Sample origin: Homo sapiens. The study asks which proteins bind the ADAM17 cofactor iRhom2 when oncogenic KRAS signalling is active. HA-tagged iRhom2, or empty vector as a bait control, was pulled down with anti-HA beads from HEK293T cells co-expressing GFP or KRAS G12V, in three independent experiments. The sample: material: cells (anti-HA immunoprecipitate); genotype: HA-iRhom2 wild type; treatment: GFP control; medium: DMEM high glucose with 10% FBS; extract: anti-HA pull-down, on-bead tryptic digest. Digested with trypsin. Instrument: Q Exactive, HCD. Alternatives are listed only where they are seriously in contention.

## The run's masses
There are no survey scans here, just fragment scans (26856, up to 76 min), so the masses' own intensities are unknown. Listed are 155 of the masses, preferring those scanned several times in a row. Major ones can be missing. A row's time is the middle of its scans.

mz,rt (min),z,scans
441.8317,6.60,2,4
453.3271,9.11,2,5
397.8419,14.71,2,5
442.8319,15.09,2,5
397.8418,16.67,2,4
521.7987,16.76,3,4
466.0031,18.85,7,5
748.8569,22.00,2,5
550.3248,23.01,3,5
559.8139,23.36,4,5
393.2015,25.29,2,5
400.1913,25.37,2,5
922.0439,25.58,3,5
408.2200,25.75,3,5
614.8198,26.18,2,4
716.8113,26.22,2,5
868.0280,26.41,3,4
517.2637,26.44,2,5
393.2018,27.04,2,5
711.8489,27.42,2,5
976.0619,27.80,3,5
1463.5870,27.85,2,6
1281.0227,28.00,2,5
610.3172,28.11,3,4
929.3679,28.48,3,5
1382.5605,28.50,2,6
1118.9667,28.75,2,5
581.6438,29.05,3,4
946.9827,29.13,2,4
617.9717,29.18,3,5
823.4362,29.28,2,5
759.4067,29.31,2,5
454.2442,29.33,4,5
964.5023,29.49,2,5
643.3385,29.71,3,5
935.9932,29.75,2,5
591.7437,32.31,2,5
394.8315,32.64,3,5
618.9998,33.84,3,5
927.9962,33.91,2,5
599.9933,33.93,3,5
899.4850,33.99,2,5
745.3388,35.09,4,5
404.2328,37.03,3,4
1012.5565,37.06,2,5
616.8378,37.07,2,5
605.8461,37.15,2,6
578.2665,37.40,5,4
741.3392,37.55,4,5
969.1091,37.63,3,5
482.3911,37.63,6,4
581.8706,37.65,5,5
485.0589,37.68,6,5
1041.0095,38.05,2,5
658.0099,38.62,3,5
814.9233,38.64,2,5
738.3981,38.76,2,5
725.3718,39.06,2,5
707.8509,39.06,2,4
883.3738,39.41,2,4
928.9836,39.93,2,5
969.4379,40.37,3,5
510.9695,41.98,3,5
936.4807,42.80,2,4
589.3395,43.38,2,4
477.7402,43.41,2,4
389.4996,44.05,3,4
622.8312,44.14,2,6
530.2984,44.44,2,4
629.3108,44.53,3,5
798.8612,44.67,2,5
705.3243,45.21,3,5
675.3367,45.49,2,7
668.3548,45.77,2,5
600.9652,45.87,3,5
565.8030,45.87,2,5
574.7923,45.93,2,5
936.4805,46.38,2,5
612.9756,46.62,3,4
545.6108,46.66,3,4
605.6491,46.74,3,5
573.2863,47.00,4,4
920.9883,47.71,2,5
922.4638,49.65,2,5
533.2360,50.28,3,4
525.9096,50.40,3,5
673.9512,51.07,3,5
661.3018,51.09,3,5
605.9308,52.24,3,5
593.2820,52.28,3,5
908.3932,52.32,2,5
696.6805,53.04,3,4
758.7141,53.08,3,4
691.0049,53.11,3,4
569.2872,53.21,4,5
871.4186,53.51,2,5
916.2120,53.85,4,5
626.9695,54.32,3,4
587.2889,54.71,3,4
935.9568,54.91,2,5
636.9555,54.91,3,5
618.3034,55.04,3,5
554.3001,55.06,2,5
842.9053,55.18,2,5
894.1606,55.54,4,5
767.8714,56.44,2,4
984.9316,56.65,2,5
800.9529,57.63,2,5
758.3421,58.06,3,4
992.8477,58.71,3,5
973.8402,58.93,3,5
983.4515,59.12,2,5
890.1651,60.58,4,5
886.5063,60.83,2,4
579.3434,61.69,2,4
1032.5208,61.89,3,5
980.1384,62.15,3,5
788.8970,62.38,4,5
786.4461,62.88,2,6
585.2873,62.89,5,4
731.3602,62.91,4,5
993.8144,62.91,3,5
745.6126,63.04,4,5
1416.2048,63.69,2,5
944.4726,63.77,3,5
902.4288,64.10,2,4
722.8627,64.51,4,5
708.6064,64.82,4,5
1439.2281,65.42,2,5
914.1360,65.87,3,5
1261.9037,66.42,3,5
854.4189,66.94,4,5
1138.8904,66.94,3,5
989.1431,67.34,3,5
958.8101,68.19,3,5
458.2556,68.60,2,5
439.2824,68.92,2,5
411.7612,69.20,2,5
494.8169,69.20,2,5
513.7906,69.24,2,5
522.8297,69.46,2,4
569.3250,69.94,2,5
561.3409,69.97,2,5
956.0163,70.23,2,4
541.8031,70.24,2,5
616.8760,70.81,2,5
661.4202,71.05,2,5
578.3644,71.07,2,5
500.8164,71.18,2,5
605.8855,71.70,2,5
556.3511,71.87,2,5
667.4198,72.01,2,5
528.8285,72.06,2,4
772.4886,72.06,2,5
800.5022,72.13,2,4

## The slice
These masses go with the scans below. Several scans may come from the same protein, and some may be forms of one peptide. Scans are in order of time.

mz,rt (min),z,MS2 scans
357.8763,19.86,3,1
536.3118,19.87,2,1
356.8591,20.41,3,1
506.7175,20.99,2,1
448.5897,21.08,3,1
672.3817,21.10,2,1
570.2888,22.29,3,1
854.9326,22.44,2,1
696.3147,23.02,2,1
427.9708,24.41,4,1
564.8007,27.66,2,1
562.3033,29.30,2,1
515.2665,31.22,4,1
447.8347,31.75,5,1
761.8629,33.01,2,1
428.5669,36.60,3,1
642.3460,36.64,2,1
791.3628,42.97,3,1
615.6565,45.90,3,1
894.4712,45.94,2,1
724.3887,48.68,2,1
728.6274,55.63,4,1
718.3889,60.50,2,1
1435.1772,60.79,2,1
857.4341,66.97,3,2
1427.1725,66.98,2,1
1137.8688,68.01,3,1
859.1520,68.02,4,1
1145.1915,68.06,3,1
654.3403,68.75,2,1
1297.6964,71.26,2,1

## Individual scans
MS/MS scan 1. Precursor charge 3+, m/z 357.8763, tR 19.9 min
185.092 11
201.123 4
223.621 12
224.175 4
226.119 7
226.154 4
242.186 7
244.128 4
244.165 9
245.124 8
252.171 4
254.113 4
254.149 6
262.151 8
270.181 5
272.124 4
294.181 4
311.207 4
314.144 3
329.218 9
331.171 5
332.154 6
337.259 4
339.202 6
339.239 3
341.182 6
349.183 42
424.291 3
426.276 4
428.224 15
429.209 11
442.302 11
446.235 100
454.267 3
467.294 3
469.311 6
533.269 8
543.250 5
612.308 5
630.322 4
Potential peptides:
1) LKLSPSPSSR, probability 99%
Protein: Lamin-B1 (LMNB1, P20700) (or a close relative)
What each peak is:
- 262.15: y2
- 349.18: y3
- 446.24: y4
- 223.62: y4++
- 533.27: y5
- 630.32: y6
- 242.19: b2
- 442.30: b4
- 270.18: b5++
- 245.12: y2-NH3
- 331.17: y3-H2O
- 332.15: y3-NH3
- 428.22: y4-H2O
- 429.21: y4-NH3
- 612.31: y6-H2O
- 224.18: b2-H2O
- 337.26: b3-H2O
- 424.29: b4-H2O
- 185.09: SP internal
- 201.12: LS internal
- 254.11: SPS-H2O internal
- 272.12: SPS internal
- 311.21: KLS-H2O internal
- 329.22: KLS internal

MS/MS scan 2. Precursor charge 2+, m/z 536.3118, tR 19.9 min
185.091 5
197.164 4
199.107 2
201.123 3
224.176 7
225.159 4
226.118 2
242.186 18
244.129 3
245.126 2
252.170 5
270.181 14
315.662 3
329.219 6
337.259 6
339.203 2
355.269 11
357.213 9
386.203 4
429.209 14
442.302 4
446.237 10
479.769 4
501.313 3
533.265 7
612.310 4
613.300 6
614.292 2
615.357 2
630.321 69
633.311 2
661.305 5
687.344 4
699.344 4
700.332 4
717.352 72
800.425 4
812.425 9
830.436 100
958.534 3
Same neutral mass as scan 1, at another charge and at about the same time. Recurring here: scan 1's b2, b4, b5++, y4, y5 and y6.
Potential peptides:
1) LKLSPSPSSR, probability 99%
Protein: Lamin-B1 (LMNB1, P20700) (or a close relative)
What each peak is:
- 446.24: y4
- 533.27: y5
- 630.32: y6
- 315.66: y6++
- 717.35: y7
- 830.44: y8
- 958.53: y9
- 479.77: y9++
- 242.19: b2
- 355.27: b3
- 442.30: b4
- 270.18: b5++
- 245.13: y2-NH3
- 429.21: y4-NH3
- 612.31: y6-H2O
- 699.34: y7-H2O
- 700.33: y7-NH3
- 812.43: y8-H2O
- 224.18: b2-H2O
- 225.16: b2-NH3
- 337.26: b3-H2O
- 185.09: SP internal
- 201.12: LS internal
- 329.22: KLS internal

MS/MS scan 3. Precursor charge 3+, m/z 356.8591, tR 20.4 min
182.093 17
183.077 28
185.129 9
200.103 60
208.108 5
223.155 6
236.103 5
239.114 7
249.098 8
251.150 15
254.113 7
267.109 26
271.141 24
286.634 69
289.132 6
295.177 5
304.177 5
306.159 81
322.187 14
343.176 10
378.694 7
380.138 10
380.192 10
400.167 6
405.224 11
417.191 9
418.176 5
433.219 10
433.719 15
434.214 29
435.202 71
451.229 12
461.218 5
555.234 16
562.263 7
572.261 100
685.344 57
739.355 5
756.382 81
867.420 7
Potential peptides:
1) LAQALHEMR, probability 99%
Protein: Lamin-B1 (LMNB1, P20700)
What each peak is:
- 306.16: y2
- 435.20: y3
- 572.26: y4
- 286.63: y4++
- 685.34: y5
- 343.18: y5++
- 756.38: y6
- 378.69: y6++
- 185.13: b2
- 289.13: y2-NH3
- 417.19: y3-H2O
- 418.18: y3-NH3
- 555.23: y4-NH3
- 739.36: y6-NH3
- 867.42: y7-NH3
- 433.72: y7-H2O++
- 434.21: y7-NH3++
- 295.18: b3-H2O
- 200.10: AQ internal
- 223.16: LH-CO internal
- 239.11: HE-CO internal
- 249.10: HE-H2O internal
- 251.15: LH internal
- 267.11: HE internal
- 271.14: AQA internal
- 322.19: ALH internal
- 380.19: LHE internal
- 451.23: ALHE internal

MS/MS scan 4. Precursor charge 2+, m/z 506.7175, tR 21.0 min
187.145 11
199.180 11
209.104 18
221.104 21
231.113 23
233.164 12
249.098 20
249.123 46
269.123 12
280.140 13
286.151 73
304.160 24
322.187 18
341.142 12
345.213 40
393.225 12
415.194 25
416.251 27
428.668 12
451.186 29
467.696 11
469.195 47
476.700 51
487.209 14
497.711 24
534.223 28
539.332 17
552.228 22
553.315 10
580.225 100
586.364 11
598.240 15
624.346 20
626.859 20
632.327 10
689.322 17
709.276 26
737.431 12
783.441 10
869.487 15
Potential peptides: unidentified

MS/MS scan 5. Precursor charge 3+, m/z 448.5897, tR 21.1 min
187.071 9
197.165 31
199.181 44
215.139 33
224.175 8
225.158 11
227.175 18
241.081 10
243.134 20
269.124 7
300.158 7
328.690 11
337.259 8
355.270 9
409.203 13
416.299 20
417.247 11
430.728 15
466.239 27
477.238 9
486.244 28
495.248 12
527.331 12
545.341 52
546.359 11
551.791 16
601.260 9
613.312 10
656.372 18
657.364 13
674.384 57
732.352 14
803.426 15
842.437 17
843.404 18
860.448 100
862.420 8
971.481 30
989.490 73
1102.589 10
Potential peptides:
1) KLLEGEEERLK, probability 99%
Protein: Lamin-B1 (LMNB1, P20700) (or a close relative)
What each peak is:
- 416.30: y3
- 545.34: y4
- 674.38: y5
- 803.43: y6
- 860.45: y7
- 430.73: y7++
- 989.49: y8
- 495.25: y8++
- 551.79: y9++
- 355.27: b3
- 527.33: y4-H2O
- 656.37: y5-H2O
- 328.69: y5-H2O++
- 842.44: y7-H2O
- 971.48: y8-H2O
- 486.24: y8-H2O++
- 224.18: b2-H2O
- 225.16: b2-NH3
- 337.26: b3-H2O
- 187.07: EG internal
- 199.18: LL-CO internal
- 215.14: LE-CO internal
- 227.18: LL internal
- 243.13: LE internal
- 300.16: LEG internal

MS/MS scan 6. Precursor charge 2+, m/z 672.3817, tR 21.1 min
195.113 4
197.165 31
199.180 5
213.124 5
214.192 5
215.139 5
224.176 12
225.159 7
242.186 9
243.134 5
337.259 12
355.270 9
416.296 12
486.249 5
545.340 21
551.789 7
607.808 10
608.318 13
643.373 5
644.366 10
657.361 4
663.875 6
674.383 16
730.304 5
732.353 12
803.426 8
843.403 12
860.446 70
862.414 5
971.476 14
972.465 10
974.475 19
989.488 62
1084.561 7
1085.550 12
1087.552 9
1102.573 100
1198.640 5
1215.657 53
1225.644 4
The same neutral mass as scan 5, in a different charge state and at about the same time. Shared peaks include that scan's b3, y3, y4, y5, y6, y7, y8 and y9++.
Potential peptides:
1) KLLEGEEERLK, probability 99%
Protein: Lamin-B1 (LMNB1, P20700) (or a close relative)
What each peak is:
- 416.30: y3
- 545.34: y4
- 674.38: y5
- 803.43: y6
- 860.45: y7
- 989.49: y8
- 1102.57: y9
- 551.79: y9++
- 1215.66: y10
- 242.19: b2
- 355.27: b3
- 1084.56: b9
- 657.36: y5-NH3
- 971.48: y8-H2O
- 972.47: y8-NH3
- 1085.55: y9-NH3
- 1198.64: y10-NH3
- 224.18: b2-H2O
- 225.16: b2-NH3
- 337.26: b3-H2O
- 214.19: a2
- 215.14: LE-CO internal
- 243.13: LE internal

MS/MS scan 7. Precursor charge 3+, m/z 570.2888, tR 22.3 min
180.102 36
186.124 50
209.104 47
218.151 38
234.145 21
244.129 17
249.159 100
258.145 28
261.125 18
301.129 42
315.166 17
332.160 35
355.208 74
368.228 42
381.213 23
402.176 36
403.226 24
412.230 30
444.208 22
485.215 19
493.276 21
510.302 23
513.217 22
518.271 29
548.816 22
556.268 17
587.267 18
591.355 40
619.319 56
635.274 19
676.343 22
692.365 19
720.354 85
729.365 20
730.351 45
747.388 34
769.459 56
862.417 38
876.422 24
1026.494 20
Potential peptides:
1) LYK[Carbamidomethyl]EELEQTYHAK, probability 35%
2) [Carbamidomethyl]-LYKEELEQTYHAK, probability 25%
3) LYKE[Carbamidomethyl]ELEQTYHAK, probability 5%
4) LYKEE[Carbamidomethyl]LEQTYHAK, probability 5%
5) other, probability 30%
The doubt is over which residue is modified.
Protein: Lamin-B1 (LMNB1, P20700), if the peptide is right
What each peak is (top candidate):
- 218.15: y2
- 355.21: y3
- 518.27: y4
- 619.32: y5
- 747.39: y6
- 876.42: y7
- 720.35: b5
- 729.37: y6-H2O
- 730.35: y6-NH3
- 249.16: a2
- 692.37: a5
- 402.18: TYH internal
- 444.21: K[Carbamidomethyl]EE internal

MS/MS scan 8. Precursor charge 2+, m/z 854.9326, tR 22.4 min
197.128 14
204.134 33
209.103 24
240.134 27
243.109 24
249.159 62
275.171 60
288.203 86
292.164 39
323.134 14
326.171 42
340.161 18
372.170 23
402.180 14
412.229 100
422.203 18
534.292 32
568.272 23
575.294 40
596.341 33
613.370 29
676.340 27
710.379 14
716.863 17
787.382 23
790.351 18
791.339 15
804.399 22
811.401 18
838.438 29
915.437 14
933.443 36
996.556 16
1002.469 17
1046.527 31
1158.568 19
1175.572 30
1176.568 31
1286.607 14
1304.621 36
Potential peptides: unassigned

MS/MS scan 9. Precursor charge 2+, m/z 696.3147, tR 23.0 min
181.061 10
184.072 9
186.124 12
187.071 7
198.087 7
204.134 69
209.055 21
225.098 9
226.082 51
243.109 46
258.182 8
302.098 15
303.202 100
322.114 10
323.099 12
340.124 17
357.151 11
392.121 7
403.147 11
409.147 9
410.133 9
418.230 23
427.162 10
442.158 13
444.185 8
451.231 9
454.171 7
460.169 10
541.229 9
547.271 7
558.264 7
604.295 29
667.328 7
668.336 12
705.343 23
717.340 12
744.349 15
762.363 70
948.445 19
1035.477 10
Potential peptides: no reliable match

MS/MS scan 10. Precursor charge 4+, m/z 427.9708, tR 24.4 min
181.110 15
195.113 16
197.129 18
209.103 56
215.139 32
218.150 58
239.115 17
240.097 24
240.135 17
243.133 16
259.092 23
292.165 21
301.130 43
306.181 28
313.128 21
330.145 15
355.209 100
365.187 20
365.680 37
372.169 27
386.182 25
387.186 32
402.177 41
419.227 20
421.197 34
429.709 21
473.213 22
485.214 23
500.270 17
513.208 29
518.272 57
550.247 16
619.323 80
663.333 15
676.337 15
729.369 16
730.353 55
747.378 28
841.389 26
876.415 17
Potential peptides:
1) [Carbamidomethyl]-LYKEELEQTYHAK, probability 35%
2) LYK[Carbamidomethyl]EELEQTYHAK, probability 15%
3) LYKEELE[Carbamidomethyl]QTYHAK, probability 10%
4) other, probability 40%
The doubt is over which residue is modified.
Protein: Lamin-B1 (LMNB1, P20700), if the peptide is right
What each peak is (top candidate):
- 218.15: y2
- 355.21: y3
- 518.27: y4
- 619.32: y5
- 747.38: y6
- 876.42: y7
- 729.37: y6-H2O
- 730.35: y6-NH3
- 365.19: y6-H2O++
- 365.68: y6-NH3++
- 429.71: y7-H2O++
- 306.18: a2
- 181.11: HA-CO internal
- 209.10: HA internal
- 215.14: EL-CO internal
- 243.13: EL internal
- 259.09: EE internal
- 292.17: YK internal
- 301.13: YH internal
- 372.17: YHA internal
- 387.19: KEE internal
- 402.18: TYH internal
- 473.21: TYHA internal
- 500.27: KEEL internal
- 550.25: YKEE internal

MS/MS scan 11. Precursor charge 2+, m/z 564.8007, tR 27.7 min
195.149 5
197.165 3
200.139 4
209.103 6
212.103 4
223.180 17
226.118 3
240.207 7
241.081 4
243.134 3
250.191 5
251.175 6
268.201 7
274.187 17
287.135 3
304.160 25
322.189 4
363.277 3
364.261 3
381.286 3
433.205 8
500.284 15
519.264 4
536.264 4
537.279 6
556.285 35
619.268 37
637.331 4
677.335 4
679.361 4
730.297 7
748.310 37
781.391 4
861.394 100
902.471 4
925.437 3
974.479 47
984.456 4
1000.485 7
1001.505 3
Potential peptides:
1) [Delta:H(2)C(2)]-KLLEGEEER, probability 90%
Protein: Lamin-B1 (LMNB1, P20700) (or a close relative)
What each peak is:
- 304.16: y2
- 433.21: y3
- 619.27: y5
- 748.31: y6
- 861.39: y7
- 974.48: y8
- 268.20: b2
- 381.29: b3
- 287.14: y2-NH3
- 730.30: y6-H2O
- 250.19: b2-H2O
- 251.18: b2-NH3
- 363.28: b3-H2O
- 364.26: b3-NH3
- 679.36: b6-NH3
- 240.21: a2
- 556.29: parent-NH3++
- 243.13: LE internal

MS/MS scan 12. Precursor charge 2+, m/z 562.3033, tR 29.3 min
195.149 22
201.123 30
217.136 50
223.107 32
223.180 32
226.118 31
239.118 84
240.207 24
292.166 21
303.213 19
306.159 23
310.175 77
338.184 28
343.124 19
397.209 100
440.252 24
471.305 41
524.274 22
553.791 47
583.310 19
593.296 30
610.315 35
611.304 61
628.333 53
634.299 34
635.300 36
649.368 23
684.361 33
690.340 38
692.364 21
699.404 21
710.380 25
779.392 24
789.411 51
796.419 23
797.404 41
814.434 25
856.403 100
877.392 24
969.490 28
Potential peptides:
1) [Delta:H(2)C(2)]-KIGDTSVSYK, probability 90%
Protein: Lamin-B1 (LMNB1, P20700)
What each peak is:
- 310.18: y2
- 397.21: y3
- 583.31: y5
- 684.36: y6
- 856.40: y8
- 969.49: y9
- 440.25: b4
- 628.33: b6
- 814.43: b8
- 292.17: y2-H2O
- 524.27: b5-NH3
- 610.32: b6-H2O
- 611.30: b6-NH3
- 306.16: b6-NH3++
- 710.38: b7-NH3
- 796.42: b8-H2O
- 797.40: b8-NH3
- 240.21: a2
- 553.79: parent-NH3++

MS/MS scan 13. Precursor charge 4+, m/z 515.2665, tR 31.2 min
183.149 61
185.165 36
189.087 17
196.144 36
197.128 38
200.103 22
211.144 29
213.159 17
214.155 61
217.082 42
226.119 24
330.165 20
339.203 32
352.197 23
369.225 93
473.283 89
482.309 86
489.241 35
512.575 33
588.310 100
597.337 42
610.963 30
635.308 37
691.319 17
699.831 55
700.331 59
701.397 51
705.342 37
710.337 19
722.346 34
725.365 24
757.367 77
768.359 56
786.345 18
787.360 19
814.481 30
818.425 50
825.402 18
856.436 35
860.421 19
Potential peptides:
1) [Delta:H(2)C(2)]-LAQALHEMREQHDAQVR, probability 70%
2) other, probability 30%
Protein: Lamin-B1 (LMNB1, P20700), if the peptide is right
What each peak is:
- 473.28: y4
- 588.31: y5
- 725.37: y6
- 635.31: y10++
- 699.83: y11++
- 768.36: y12++
- 512.58: y12+++
- 860.42: y14++
- 211.14: b2
- 339.20: b3
- 691.32: y11-NH3++
- 183.15: a2
- 700.33: y11++ isotope

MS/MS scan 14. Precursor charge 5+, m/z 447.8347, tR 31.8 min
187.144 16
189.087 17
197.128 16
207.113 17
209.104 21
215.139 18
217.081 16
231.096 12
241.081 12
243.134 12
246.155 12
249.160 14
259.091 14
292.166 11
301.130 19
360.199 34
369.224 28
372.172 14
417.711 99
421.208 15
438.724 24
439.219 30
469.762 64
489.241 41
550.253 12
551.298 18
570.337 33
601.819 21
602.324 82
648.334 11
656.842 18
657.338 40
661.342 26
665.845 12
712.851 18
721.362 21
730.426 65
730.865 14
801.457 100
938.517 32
Potential peptides:
1) LYKEELEQTYHAKLENAR, probability 99%
Protein: Lamin-B1 (LMNB1, P20700)
What each peak is:
- 246.16: y2
- 360.20: y3
- 489.24: y4
- 602.32: y5
- 730.43: y6
- 801.46: y7
- 938.52: y8
- 469.76: y8++
- 551.30: y9++
- 601.82: y10++
- 665.85: y11++
- 656.84: y11-H2O++
- 657.34: y11-NH3++
- 721.36: y12-H2O++
- 249.16: a2
- 209.10: HA internal
- 215.14: EL-CO internal
- 231.10: EE-CO internal
- 241.08: EE-H2O internal
- 243.13: EL internal
- 259.09: EE internal
- 292.17: YK internal
- 301.13: YH internal
- 421.21: YKE internal
- 550.25: YKEE internal

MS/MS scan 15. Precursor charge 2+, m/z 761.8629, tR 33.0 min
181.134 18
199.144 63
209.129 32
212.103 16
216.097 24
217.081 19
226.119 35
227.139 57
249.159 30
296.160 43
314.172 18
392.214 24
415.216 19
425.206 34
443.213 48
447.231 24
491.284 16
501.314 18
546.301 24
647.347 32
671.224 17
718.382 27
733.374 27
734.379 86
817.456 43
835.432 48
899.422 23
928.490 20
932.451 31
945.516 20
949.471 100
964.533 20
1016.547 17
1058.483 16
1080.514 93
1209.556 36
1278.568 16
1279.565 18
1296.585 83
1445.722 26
Potential peptides:
1) [Delta:H(2)C(2)]-LSSEMNTSTVNSAR, probability 85%
2) other, probability 15%
Protein: Lamin-B1 (LMNB1, P20700)
What each peak is:
- 447.23: y4
- 546.30: y5
- 647.35: y6
- 734.38: y7
- 835.43: y8
- 949.47: y9
- 1080.51: y10
- 1209.56: y11
- 1296.59: y12
- 227.14: b2
- 314.17: b3
- 443.21: b4
- 932.45: y9-NH3
- 1278.57: y12-H2O
- 1279.57: y12-NH3
- 209.13: b2-H2O
- 296.16: b3-H2O
- 425.21: b4-H2O
- 1058.48: b10-H2O
- 199.14: a2
- 216.10: NT internal
- 217.08: SE internal

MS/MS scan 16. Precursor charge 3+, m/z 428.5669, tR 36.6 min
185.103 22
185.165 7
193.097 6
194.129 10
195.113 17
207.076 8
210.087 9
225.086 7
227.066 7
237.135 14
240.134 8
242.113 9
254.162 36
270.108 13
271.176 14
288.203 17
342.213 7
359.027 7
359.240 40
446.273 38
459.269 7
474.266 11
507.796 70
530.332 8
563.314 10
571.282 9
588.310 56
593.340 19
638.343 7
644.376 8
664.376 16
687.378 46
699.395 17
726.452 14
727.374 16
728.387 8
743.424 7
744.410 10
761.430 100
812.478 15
Potential peptides:
1) [Delta:H(2)C(2)]-DQPRPAFSAIR, probability 90%
What each peak is:
- 288.20: y2
- 359.24: y3
- 446.27: y4
- 593.34: y5
- 664.38: y6
- 761.43: y7
- 459.27: y8++
- 507.80: y9++
- 270.11: b2
- 271.18: y2-NH3
- 342.21: y3-NH3
- 743.42: y7-H2O
- 744.41: y7-NH3
- 563.31: y10-NH3++
- 242.11: a2
- 254.16: PR internal

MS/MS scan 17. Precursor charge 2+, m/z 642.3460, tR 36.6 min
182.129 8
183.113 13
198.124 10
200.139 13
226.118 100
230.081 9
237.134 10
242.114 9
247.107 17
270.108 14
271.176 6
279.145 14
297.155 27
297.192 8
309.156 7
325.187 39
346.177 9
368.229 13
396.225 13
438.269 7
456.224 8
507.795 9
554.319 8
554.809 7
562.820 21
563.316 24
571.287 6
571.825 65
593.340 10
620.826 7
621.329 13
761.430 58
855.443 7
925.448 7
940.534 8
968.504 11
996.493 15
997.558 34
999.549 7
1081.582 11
The same neutral mass as scan 16, at another charge and at about the same time. Recurring here: scan 16's b2, y5, y7 and y9++.
Potential peptides:
1) [Delta:H(2)C(2)]-DQPRPAFSAIR, probability 80%
2) other, probability 20%
What each peak is:
- 593.34: y5
- 761.43: y7
- 507.80: y9++
- 571.83: y10++
- 270.11: b2
- 346.18: b6++
- 925.45: b8
- 996.49: b9
- 271.18: y2-NH3
- 997.56: y9-NH3
- 562.82: y10-H2O++
- 563.32: y10-NH3++
- 242.11: a2
- 198.12: QP-CO internal
- 226.12: QP internal

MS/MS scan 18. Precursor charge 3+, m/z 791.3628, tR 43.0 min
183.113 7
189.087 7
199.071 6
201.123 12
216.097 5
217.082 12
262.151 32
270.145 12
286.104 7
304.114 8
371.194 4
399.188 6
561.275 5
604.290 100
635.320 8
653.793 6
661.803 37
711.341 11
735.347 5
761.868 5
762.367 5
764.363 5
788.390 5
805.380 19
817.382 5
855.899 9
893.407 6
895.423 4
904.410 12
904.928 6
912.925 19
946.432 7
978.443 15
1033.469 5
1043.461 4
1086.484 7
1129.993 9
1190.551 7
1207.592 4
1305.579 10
Potential peptides:
1) LSSEMNTSTVN[Deamidated]SAREELMESR, probability 90%
Protein: Lamin-B1 (LMNB1, P20700)
What each peak is:
- 262.15: y2
- 635.32: y5
- 764.36: y6
- 893.41: y7
- 1207.59: y10
- 604.29: y10++
- 661.80: y11++
- 711.34: y12++
- 761.87: y13++
- 805.38: y14++
- 855.90: y15++
- 912.93: y16++
- 978.44: y17++
- 1086.48: y19++
- 1129.99: y20++
- 201.12: b2
- 1190.55: y10-NH3
- 904.41: y16-NH3++
- 183.11: b2-H2O
- 270.15: b3-H2O
- 399.19: b4-H2O
- 1033.47: b10-NH3
- 1305.58: b13-H2O
- 189.09: TS internal
- 199.07: SE-H2O internal
- 216.10: NT internal
- 217.08: SE internal
- 286.10: SSE-H2O internal
- 304.11: SSE internal
- 762.37: y13++ isotope

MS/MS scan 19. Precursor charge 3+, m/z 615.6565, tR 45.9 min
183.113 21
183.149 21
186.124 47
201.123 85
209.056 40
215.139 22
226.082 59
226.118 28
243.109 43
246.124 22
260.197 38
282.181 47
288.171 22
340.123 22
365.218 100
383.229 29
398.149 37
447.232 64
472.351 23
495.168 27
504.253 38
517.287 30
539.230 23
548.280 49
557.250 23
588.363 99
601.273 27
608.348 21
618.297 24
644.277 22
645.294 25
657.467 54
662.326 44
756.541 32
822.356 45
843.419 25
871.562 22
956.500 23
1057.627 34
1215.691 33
Potential peptides:
1) NQNSWGTGEDVK[Carbamidomethyl]VILK, probability 90%
Protein: Lamin-B1 (LMNB1, P20700)
What each peak is:
- 260.20: y2
- 472.35: y4
- 657.47: y5
- 756.54: y6
- 871.56: y7
- 1057.63: y9
- 1215.69: y11
- 608.35: y11++
- 243.11: b2
- 226.08: b2-NH3
- 340.12: b3-NH3

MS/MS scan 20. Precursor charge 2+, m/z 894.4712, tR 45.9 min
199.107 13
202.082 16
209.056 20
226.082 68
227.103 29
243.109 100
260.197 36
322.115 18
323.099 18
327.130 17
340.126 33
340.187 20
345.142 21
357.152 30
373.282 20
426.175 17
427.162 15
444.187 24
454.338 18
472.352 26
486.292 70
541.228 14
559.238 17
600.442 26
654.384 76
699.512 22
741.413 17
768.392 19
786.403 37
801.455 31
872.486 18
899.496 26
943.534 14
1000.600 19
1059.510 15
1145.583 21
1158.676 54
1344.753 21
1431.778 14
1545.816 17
Relative to scan 19, this peptide measures about 57.02 Da lighter. The peaks in common include that scan's b2, y2 and y4. Moved by the same mass: scan 19's y5 to 600.44, y6 to 699.51, y9 to 1000.60, y11 to 1158.68.
Potential peptides:
1) NQNSWGTGEDVKVILK, probability 99%
Protein: Lamin-B1 (LMNB1, P20700)
What each peak is:
- 260.20: y2
- 373.28: y3
- 472.35: y4
- 600.44: y5
- 699.51: y6
- 1000.60: y9
- 1158.68: y11
- 1344.75: y12
- 1431.78: y13
- 1545.82: y14
- 243.11: b2
- 357.15: b3
- 444.19: b4
- 454.34: y4-H2O
- 226.08: b2-NH3
- 340.13: b3-NH3
- 426.18: b4-H2O
- 427.16: b4-NH3
- 202.08: NS internal
- 345.14: GTGE internal

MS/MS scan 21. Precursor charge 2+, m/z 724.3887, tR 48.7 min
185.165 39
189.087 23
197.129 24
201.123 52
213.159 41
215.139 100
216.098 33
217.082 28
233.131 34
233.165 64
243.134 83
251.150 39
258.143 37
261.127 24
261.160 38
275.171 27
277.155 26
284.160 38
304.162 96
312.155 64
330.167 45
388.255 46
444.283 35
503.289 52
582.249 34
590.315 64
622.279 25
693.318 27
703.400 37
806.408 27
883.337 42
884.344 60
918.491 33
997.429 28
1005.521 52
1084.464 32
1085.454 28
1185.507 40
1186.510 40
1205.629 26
Potential peptides:
1) IESLSSQLSN[Deamidated]LQK, probability 98%
Protein: Lamin-B1 (LMNB1, P20700)
What each peak is:
- 275.17: y2
- 388.26: y3
- 590.32: y5
- 703.40: y6
- 918.49: y8
- 1005.52: y9
- 1205.63: y11
- 243.13: b2
- 330.17: b3
- 258.14: y2-NH3
- 312.16: b3-H2O
- 215.14: a2

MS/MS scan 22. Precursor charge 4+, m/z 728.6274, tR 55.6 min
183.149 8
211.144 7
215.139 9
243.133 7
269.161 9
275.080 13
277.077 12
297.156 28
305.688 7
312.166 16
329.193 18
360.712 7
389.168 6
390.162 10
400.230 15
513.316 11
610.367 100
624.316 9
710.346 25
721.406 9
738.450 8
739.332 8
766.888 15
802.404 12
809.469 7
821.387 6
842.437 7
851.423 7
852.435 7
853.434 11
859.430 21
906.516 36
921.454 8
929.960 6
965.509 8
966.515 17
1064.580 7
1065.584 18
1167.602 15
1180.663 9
Potential peptides:
1) LEQEVSRPIDHDLANWTPAQPLAPGR isolated at M+1, probability 90%
Protein: Breast cancer anti-estrogen resistance protein 1 (BCAR1, P56945)
What each peak is:
- 329.19: y3
- 400.23: y4
- 513.32: y5
- 610.37: y6
- 305.69: y6++
- 809.47: y8
- 906.52: y9
- 929.96: y17++
- 243.13: b2
- 842.44: b7
- 1167.60: b10
- 710.35: b12++
- 766.89: b13++
- 802.40: b14++
- 859.43: b15++
- 312.17: y3-NH3
- 721.41: y7-NH3
- 921.45: y17-NH3++
- 215.14: a2
- 183.15: PI-CO internal
- 211.14: PI internal
- 297.16: PAQ internal

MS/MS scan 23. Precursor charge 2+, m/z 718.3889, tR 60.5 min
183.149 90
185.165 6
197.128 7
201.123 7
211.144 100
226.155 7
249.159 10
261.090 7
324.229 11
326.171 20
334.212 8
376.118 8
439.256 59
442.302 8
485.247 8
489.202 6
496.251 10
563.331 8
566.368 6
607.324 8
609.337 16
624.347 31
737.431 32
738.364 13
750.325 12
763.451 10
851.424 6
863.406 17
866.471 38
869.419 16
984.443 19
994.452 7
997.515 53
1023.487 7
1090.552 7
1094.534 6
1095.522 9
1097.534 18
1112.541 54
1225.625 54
Potential peptides:
1) [Delta:H(2)C(2)]-LALDMEISAYRK, probability 85%
2) other, probability 15%
Protein: Lamin-B1 (LMNB1, P20700)
What each peak is:
- 624.35: y5
- 737.43: y6
- 866.47: y7
- 997.52: y8
- 1112.54: y9
- 1225.63: y10
- 211.14: b2
- 324.23: b3
- 439.26: b4
- 607.32: y5-NH3
- 1094.53: y9-H2O
- 1095.52: y9-NH3
- 183.15: a2
- 201.12: IS internal
- 261.09: ME internal
- 376.12: DME internal
- 489.20: LDME internal

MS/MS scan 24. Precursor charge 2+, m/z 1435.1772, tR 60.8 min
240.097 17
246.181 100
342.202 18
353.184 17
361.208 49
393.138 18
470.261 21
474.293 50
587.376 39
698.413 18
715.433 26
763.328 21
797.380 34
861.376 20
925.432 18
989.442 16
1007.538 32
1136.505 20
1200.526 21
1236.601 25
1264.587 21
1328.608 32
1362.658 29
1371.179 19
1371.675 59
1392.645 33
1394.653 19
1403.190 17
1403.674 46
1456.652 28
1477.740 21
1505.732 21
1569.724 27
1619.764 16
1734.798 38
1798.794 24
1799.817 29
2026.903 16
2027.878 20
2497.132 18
Potential peptides:
1) EM[Oxidation]AEIRDQM[Oxidation]QQQLNDYEQLLDVK, probability 90%
Protein: Lamin-B1 (LMNB1, P20700)
What each peak is:
- 246.18: y2
- 361.21: y3
- 474.29: y4
- 587.38: y5
- 715.43: y6
- 1007.54: y8
- 1236.60: y10
- 1477.74: y12
- 861.38: b7
- 989.44: b8
- 698.41: y6-NH3
- 797.38: b7-CH4SO
- 925.43: b8-CH4SO
- 1200.53: b10-CH4SO
- 1456.65: b12-CH4SO
- 1569.72: b13-CH4SO
- 1798.79: b15-CH4SO
- 342.20: LLD internal
- 393.14: NDY internal
- 470.26: QLLD internal

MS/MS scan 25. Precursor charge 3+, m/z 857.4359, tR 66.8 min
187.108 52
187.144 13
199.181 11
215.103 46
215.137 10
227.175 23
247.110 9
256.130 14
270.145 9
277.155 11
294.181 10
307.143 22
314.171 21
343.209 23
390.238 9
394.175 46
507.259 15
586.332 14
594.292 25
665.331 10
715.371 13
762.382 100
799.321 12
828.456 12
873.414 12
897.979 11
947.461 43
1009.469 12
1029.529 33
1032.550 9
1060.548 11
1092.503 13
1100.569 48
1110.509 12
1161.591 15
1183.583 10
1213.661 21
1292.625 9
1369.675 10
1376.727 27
Potential peptides: unknown

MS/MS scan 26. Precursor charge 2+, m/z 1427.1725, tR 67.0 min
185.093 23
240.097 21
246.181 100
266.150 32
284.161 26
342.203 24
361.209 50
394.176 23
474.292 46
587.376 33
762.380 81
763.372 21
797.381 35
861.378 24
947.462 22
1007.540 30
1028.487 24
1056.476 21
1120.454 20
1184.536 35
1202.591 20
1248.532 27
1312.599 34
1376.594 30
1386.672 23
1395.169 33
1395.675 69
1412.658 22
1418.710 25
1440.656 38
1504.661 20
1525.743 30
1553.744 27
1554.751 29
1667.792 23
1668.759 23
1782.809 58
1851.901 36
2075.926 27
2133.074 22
Potential peptides:
1) EM[Oxidation]AEIRDQMQQQLNDYEQLLDVK, probability 45%
2) EMAEIRDQM[Oxidation]QQQLNDYEQLLDVK, probability 40%
The doubt is over which residue is modified.
Protein: Lamin-B1 (LMNB1, P20700)
What each peak is (top candidate):
- 246.18: y2
- 361.21: y3
- 474.29: y4
- 587.38: y5
- 1007.54: y8
- 861.38: b7
- 1248.53: b10
- 1376.59: b11
- 1504.66: b12
- 797.38: b7-CH4SO
- 1056.48: b9-CH4SO
- 1184.54: b10-CH4SO
- 1312.60: b11-CH4SO
- 1440.66: b12-CH4SO
- 1553.74: b13-CH4SO
- 1667.79: b14-CH4SO
- 1782.81: b15-CH4SO
- 1395.17: parent-CH4SO++
- 342.20: LLD internal
- 1395.68: parent-CH4SO++ isotope
- 1554.75: b13-CH4SO isotope

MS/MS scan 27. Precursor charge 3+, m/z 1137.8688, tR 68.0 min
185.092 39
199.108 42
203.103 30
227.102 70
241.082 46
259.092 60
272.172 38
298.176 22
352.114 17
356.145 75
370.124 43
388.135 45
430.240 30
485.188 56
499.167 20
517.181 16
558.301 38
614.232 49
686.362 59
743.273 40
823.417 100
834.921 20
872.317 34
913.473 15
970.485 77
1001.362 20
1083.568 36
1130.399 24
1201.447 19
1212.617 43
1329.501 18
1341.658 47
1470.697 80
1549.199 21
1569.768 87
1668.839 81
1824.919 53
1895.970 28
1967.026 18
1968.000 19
Potential peptides:
1) TTIPEEEEEEEEAAGVVVEEELFHQQGTPR, probability 99%
Protein: Lamin-B1 (LMNB1, P20700)
What each peak is:
- 272.17: y2
- 430.24: y4
- 558.30: y5
- 686.36: y6
- 823.42: y7
- 970.49: y8
- 1083.57: y9
- 1212.62: y10
- 1341.66: y11
- 1470.70: y12
- 1569.77: y13
- 1668.84: y14
- 834.92: y14++
- 1824.92: y16
- 1895.97: y17
- 203.10: b2
- 185.09: b2-H2O
- 298.18: b3-H2O
- 199.11: TP internal
- 227.10: PE internal
- 241.08: EE-H2O internal
- 259.09: EE internal
- 356.15: PEE internal
- 370.12: EEE-H2O internal
- 388.14: EEE internal
- 485.19: PEEE internal
- 517.18: EEEE internal
- 614.23: PEEEE internal
- 743.27: PEEEEE internal

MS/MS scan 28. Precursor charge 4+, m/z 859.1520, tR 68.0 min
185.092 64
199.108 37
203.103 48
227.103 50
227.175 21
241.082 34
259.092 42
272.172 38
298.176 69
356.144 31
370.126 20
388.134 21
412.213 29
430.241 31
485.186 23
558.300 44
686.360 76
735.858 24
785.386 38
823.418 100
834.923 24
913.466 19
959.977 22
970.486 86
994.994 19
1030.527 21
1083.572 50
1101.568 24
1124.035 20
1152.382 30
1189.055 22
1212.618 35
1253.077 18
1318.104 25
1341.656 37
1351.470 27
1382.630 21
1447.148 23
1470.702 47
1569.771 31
Relative to scan 27, this peptide measures about 21.99 Da heavier. Recurring here: scan 27's y7, y8, y9, y10, y11, y12, y13 and y14++.
Potential peptides:
1) TTIPEEEEEEEEAAGVVVEEELFHQQGTPR + a sodium ion in place of a proton (+21.982 Da) (site open), probability 90%
Protein: Lamin-B1 (LMNB1, P20700)
What each peak is:
- 272.17: y2
- 430.24: y4
- 558.30: y5
- 686.36: y6
- 823.42: y7
- 412.21: y7++
- 970.49: y8
- 1083.57: y9
- 1212.62: y10
- 1341.66: y11
- 1470.70: y12
- 735.86: y12++
- 1569.77: y13
- 785.39: y13++
- 834.92: y14++
- 1124.04: y20++
- 1253.08: y22++
- 203.10: b2
- 185.09: b2-H2O
- 298.18: b3-H2O
- 199.11: TP internal
- 227.10: PE internal
- 241.08: EE-H2O internal
- 259.09: EE internal
- 356.14: PEE internal
- 370.13: EEE-H2O internal
- 388.13: EEE internal
- 485.19: PEEE internal

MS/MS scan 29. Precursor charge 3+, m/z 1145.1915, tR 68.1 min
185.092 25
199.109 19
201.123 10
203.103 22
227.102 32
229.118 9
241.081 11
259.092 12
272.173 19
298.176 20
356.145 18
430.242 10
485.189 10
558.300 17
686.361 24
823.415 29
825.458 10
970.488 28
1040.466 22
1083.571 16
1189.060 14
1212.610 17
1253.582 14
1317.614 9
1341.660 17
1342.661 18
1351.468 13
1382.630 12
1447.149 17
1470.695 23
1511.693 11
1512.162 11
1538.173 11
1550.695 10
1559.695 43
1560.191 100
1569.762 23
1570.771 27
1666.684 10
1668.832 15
The same neutral mass as scan 28, at another charge and at about the same time. Shared peaks include scan 28's y6, y7, y8, y9, y10, y11, y12 and y13.
Potential peptides:
1) TTIPEEEEEEEEAAGVVVEEELFHQQGTPR with a sodium ion in place of a proton (+21.982 Da); the site is not settled, probability 90%
Protein: Lamin-B1 (LMNB1, P20700)
What each peak is:
- 272.17: y2
- 430.24: y4
- 558.30: y5
- 686.36: y6
- 823.42: y7
- 970.49: y8
- 1083.57: y9
- 1212.61: y10
- 1341.66: y11
- 1470.70: y12
- 1569.76: y13
- 1668.83: y14
- 1317.61: y23++
- 1559.70: y27++
- 203.10: b2
- 1550.70: y27-H2O++
- 185.09: b2-H2O
- 298.18: b3-H2O
- 199.11: TP internal
- 201.12: VE-CO internal
- 227.10: PE internal
- 229.12: VE internal
- 241.08: EE-H2O internal
- 259.09: EE internal
- 356.15: PEE internal
- 485.19: PEEE internal
- 1342.66: y11 isotope
- 1560.19: y27++ isotope
- 1570.77: y13 isotope

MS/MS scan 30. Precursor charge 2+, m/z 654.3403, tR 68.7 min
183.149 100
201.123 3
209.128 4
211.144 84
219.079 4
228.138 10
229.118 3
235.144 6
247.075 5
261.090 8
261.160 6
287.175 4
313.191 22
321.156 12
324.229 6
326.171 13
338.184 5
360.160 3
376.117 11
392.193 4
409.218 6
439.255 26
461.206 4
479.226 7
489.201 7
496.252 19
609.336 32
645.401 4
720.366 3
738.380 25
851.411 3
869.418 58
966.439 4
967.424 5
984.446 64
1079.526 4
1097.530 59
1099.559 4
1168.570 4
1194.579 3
Compared with scan 23, this peptide measures about 128.10 Da lighter. Shared peaks include that scan's b2, b3 and b4. Shifted by that mass: that scan's y5 to 496.25 (y4 here), y6 to 609.34 (y5 here), y7 to 738.38 (y6 here), y8 to 869.42 (y7 here), y9 to 984.45 (y8 here).
Potential peptides:
1) [Delta:H(2)C(2)]-LALDMEISAYR, probability 85%
2) other, probability 15%
Protein: Lamin-B1 (LMNB1, P20700)
What each peak is:
- 338.18: y2
- 409.22: y3
- 496.25: y4
- 609.34: y5
- 738.38: y6
- 869.42: y7
- 984.45: y8
- 1097.53: y9
- 1168.57: y10
- 211.14: b2
- 324.23: b3
- 439.26: b4
- 321.16: y2-NH3
- 392.19: y3-NH3
- 479.23: y4-NH3
- 720.37: y6-H2O
- 851.41: y7-H2O
- 966.44: y8-H2O
- 967.42: y8-NH3
- 1079.53: y9-H2O
- 183.15: a2
- 201.12: IS internal
- 219.08: DM-CO internal
- 229.12: LD internal
- 247.08: DM internal
- 261.09: ME internal
- 360.16: LDM internal
- 376.12: DME internal
- 461.21: MEIS internal
- 489.20: LDME internal

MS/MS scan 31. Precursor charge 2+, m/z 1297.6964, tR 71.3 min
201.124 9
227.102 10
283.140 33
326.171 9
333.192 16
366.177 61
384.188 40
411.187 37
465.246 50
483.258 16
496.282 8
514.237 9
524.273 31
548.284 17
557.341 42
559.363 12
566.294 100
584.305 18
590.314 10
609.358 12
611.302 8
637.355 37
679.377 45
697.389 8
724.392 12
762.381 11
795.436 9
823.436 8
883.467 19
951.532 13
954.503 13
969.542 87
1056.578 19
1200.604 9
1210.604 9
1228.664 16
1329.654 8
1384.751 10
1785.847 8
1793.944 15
Potential peptides:
1) [Delta:H(2)C(2)]-AGQTVTIWAANAGVTASPPTDLIWK, probability 90%
Protein: Lamin-B1 (LMNB1, P20700)
What each peak is:
- 333.19: y2
- 559.36: y4
- 969.54: y8
- 1056.58: y9
- 1228.66: y11
- 1384.75: y13
- 283.14: b3
- 384.19: b4
- 483.26: b5
- 584.31: b6
- 697.39: b7
- 883.47: b8
- 954.50: b9
- 951.53: y8-H2O
- 366.18: b4-H2O
- 465.25: b5-H2O
- 566.29: b6-H2O
- 679.38: b7-H2O
- 201.12: TV internal
- 411.19: PPTD internal
- 524.27: PPTDL internal
- 637.36: PPTDLI internal

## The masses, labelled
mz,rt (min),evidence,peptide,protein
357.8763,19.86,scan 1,LKLSPSPSSR,LMNB1 (or a close relative)
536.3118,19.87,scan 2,LKLSPSPSSR,LMNB1 (or a close relative)
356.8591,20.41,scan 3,LAQALHEMR,LMNB1
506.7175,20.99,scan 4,no label,-
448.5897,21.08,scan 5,KLLEGEEERLK,LMNB1 (or a close relative)
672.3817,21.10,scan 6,KLLEGEEERLK,LMNB1 (or a close relative)
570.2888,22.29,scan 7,LYK[Carbamidomethyl]EELEQTYHAK (only a guess),"LMNB1, if the peptide is right"
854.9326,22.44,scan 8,no label,-
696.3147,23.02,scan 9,no label,-
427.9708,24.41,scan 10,[Carbamidomethyl]-LYKEELEQTYHAK (only a guess),"LMNB1, if the peptide is right"
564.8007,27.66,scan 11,[Delta:H(2)C(2)]-KLLEGEEER,LMNB1 (or a close relative)
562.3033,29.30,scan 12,[Delta:H(2)C(2)]-KIGDTSVSYK,LMNB1
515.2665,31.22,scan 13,[Delta:H(2)C(2)]-LAQALHEMREQHDAQVR (uncertain),"LMNB1, if the peptide is right"
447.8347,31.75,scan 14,LYKEELEQTYHAKLENAR,LMNB1
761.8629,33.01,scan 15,[Delta:H(2)C(2)]-LSSEMNTSTVNSAR,LMNB1
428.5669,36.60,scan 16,[Delta:H(2)C(2)]-DQPRPAFSAIR,-
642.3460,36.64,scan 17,[Delta:H(2)C(2)]-DQPRPAFSAIR (uncertain),-
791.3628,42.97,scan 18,LSSEMNTSTVN[Deamidated]SAREELMESR,LMNB1
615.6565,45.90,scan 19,NQNSWGTGEDVK[Carbamidomethyl]VILK,LMNB1
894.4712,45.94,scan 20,NQNSWGTGEDVKVILK,LMNB1
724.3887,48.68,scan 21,IESLSSQLSN[Deamidated]LQK,LMNB1
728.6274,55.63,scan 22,LEQEVSRPIDHDLANWTPAQPLAPGR isolated at M+1,BCAR1
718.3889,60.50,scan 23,[Delta:H(2)C(2)]-LALDMEISAYRK,LMNB1
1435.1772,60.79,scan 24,EM[Oxidation]AEIRDQM[Oxidation]QQQLNDYEQLLDVK,LMNB1
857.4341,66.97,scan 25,no label,-
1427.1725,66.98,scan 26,EM[Oxidation]AEIRDQMQQQLNDYEQLLDVK (site uncertain),LMNB1
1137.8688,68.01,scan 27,TTIPEEEEEEEEAAGVVVEEELFHQQGTPR,LMNB1
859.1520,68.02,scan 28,"TTIPEEEEEEEEAAGVVVEEELFHQQGTPR and a sodium ion in place of a proton (+21.982 Da), position not fixed by the fragments",LMNB1
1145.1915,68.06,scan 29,TTIPEEEEEEEEAAGVVVEEELFHQQGTPR with a sodium ion in place of a proton (+21.982 Da) (unlocalised),LMNB1
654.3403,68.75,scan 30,[Delta:H(2)C(2)]-LALDMEISAYR,LMNB1
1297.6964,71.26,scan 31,[Delta:H(2)C(2)]-AGQTVTIWAANAGVTASPPTDLIWK,LMNB1

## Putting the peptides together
- Scans 1, 2, 3, 5, 6, 11, 12, 14, 15, 18, 19, 20, 21, 23, 24, 26, 27, 28, 29, 30 and 31: 15 peptides of Lamin-B1 (LMNB1, P20700). These scans cover residues 242-250, 259-297, 300-312, 345-397, 474-483, 492-532 and 548-577 of its 586 residues. 3 of the peptides could also come from a close relative. Scans 7, 10 and 13 may belong here too.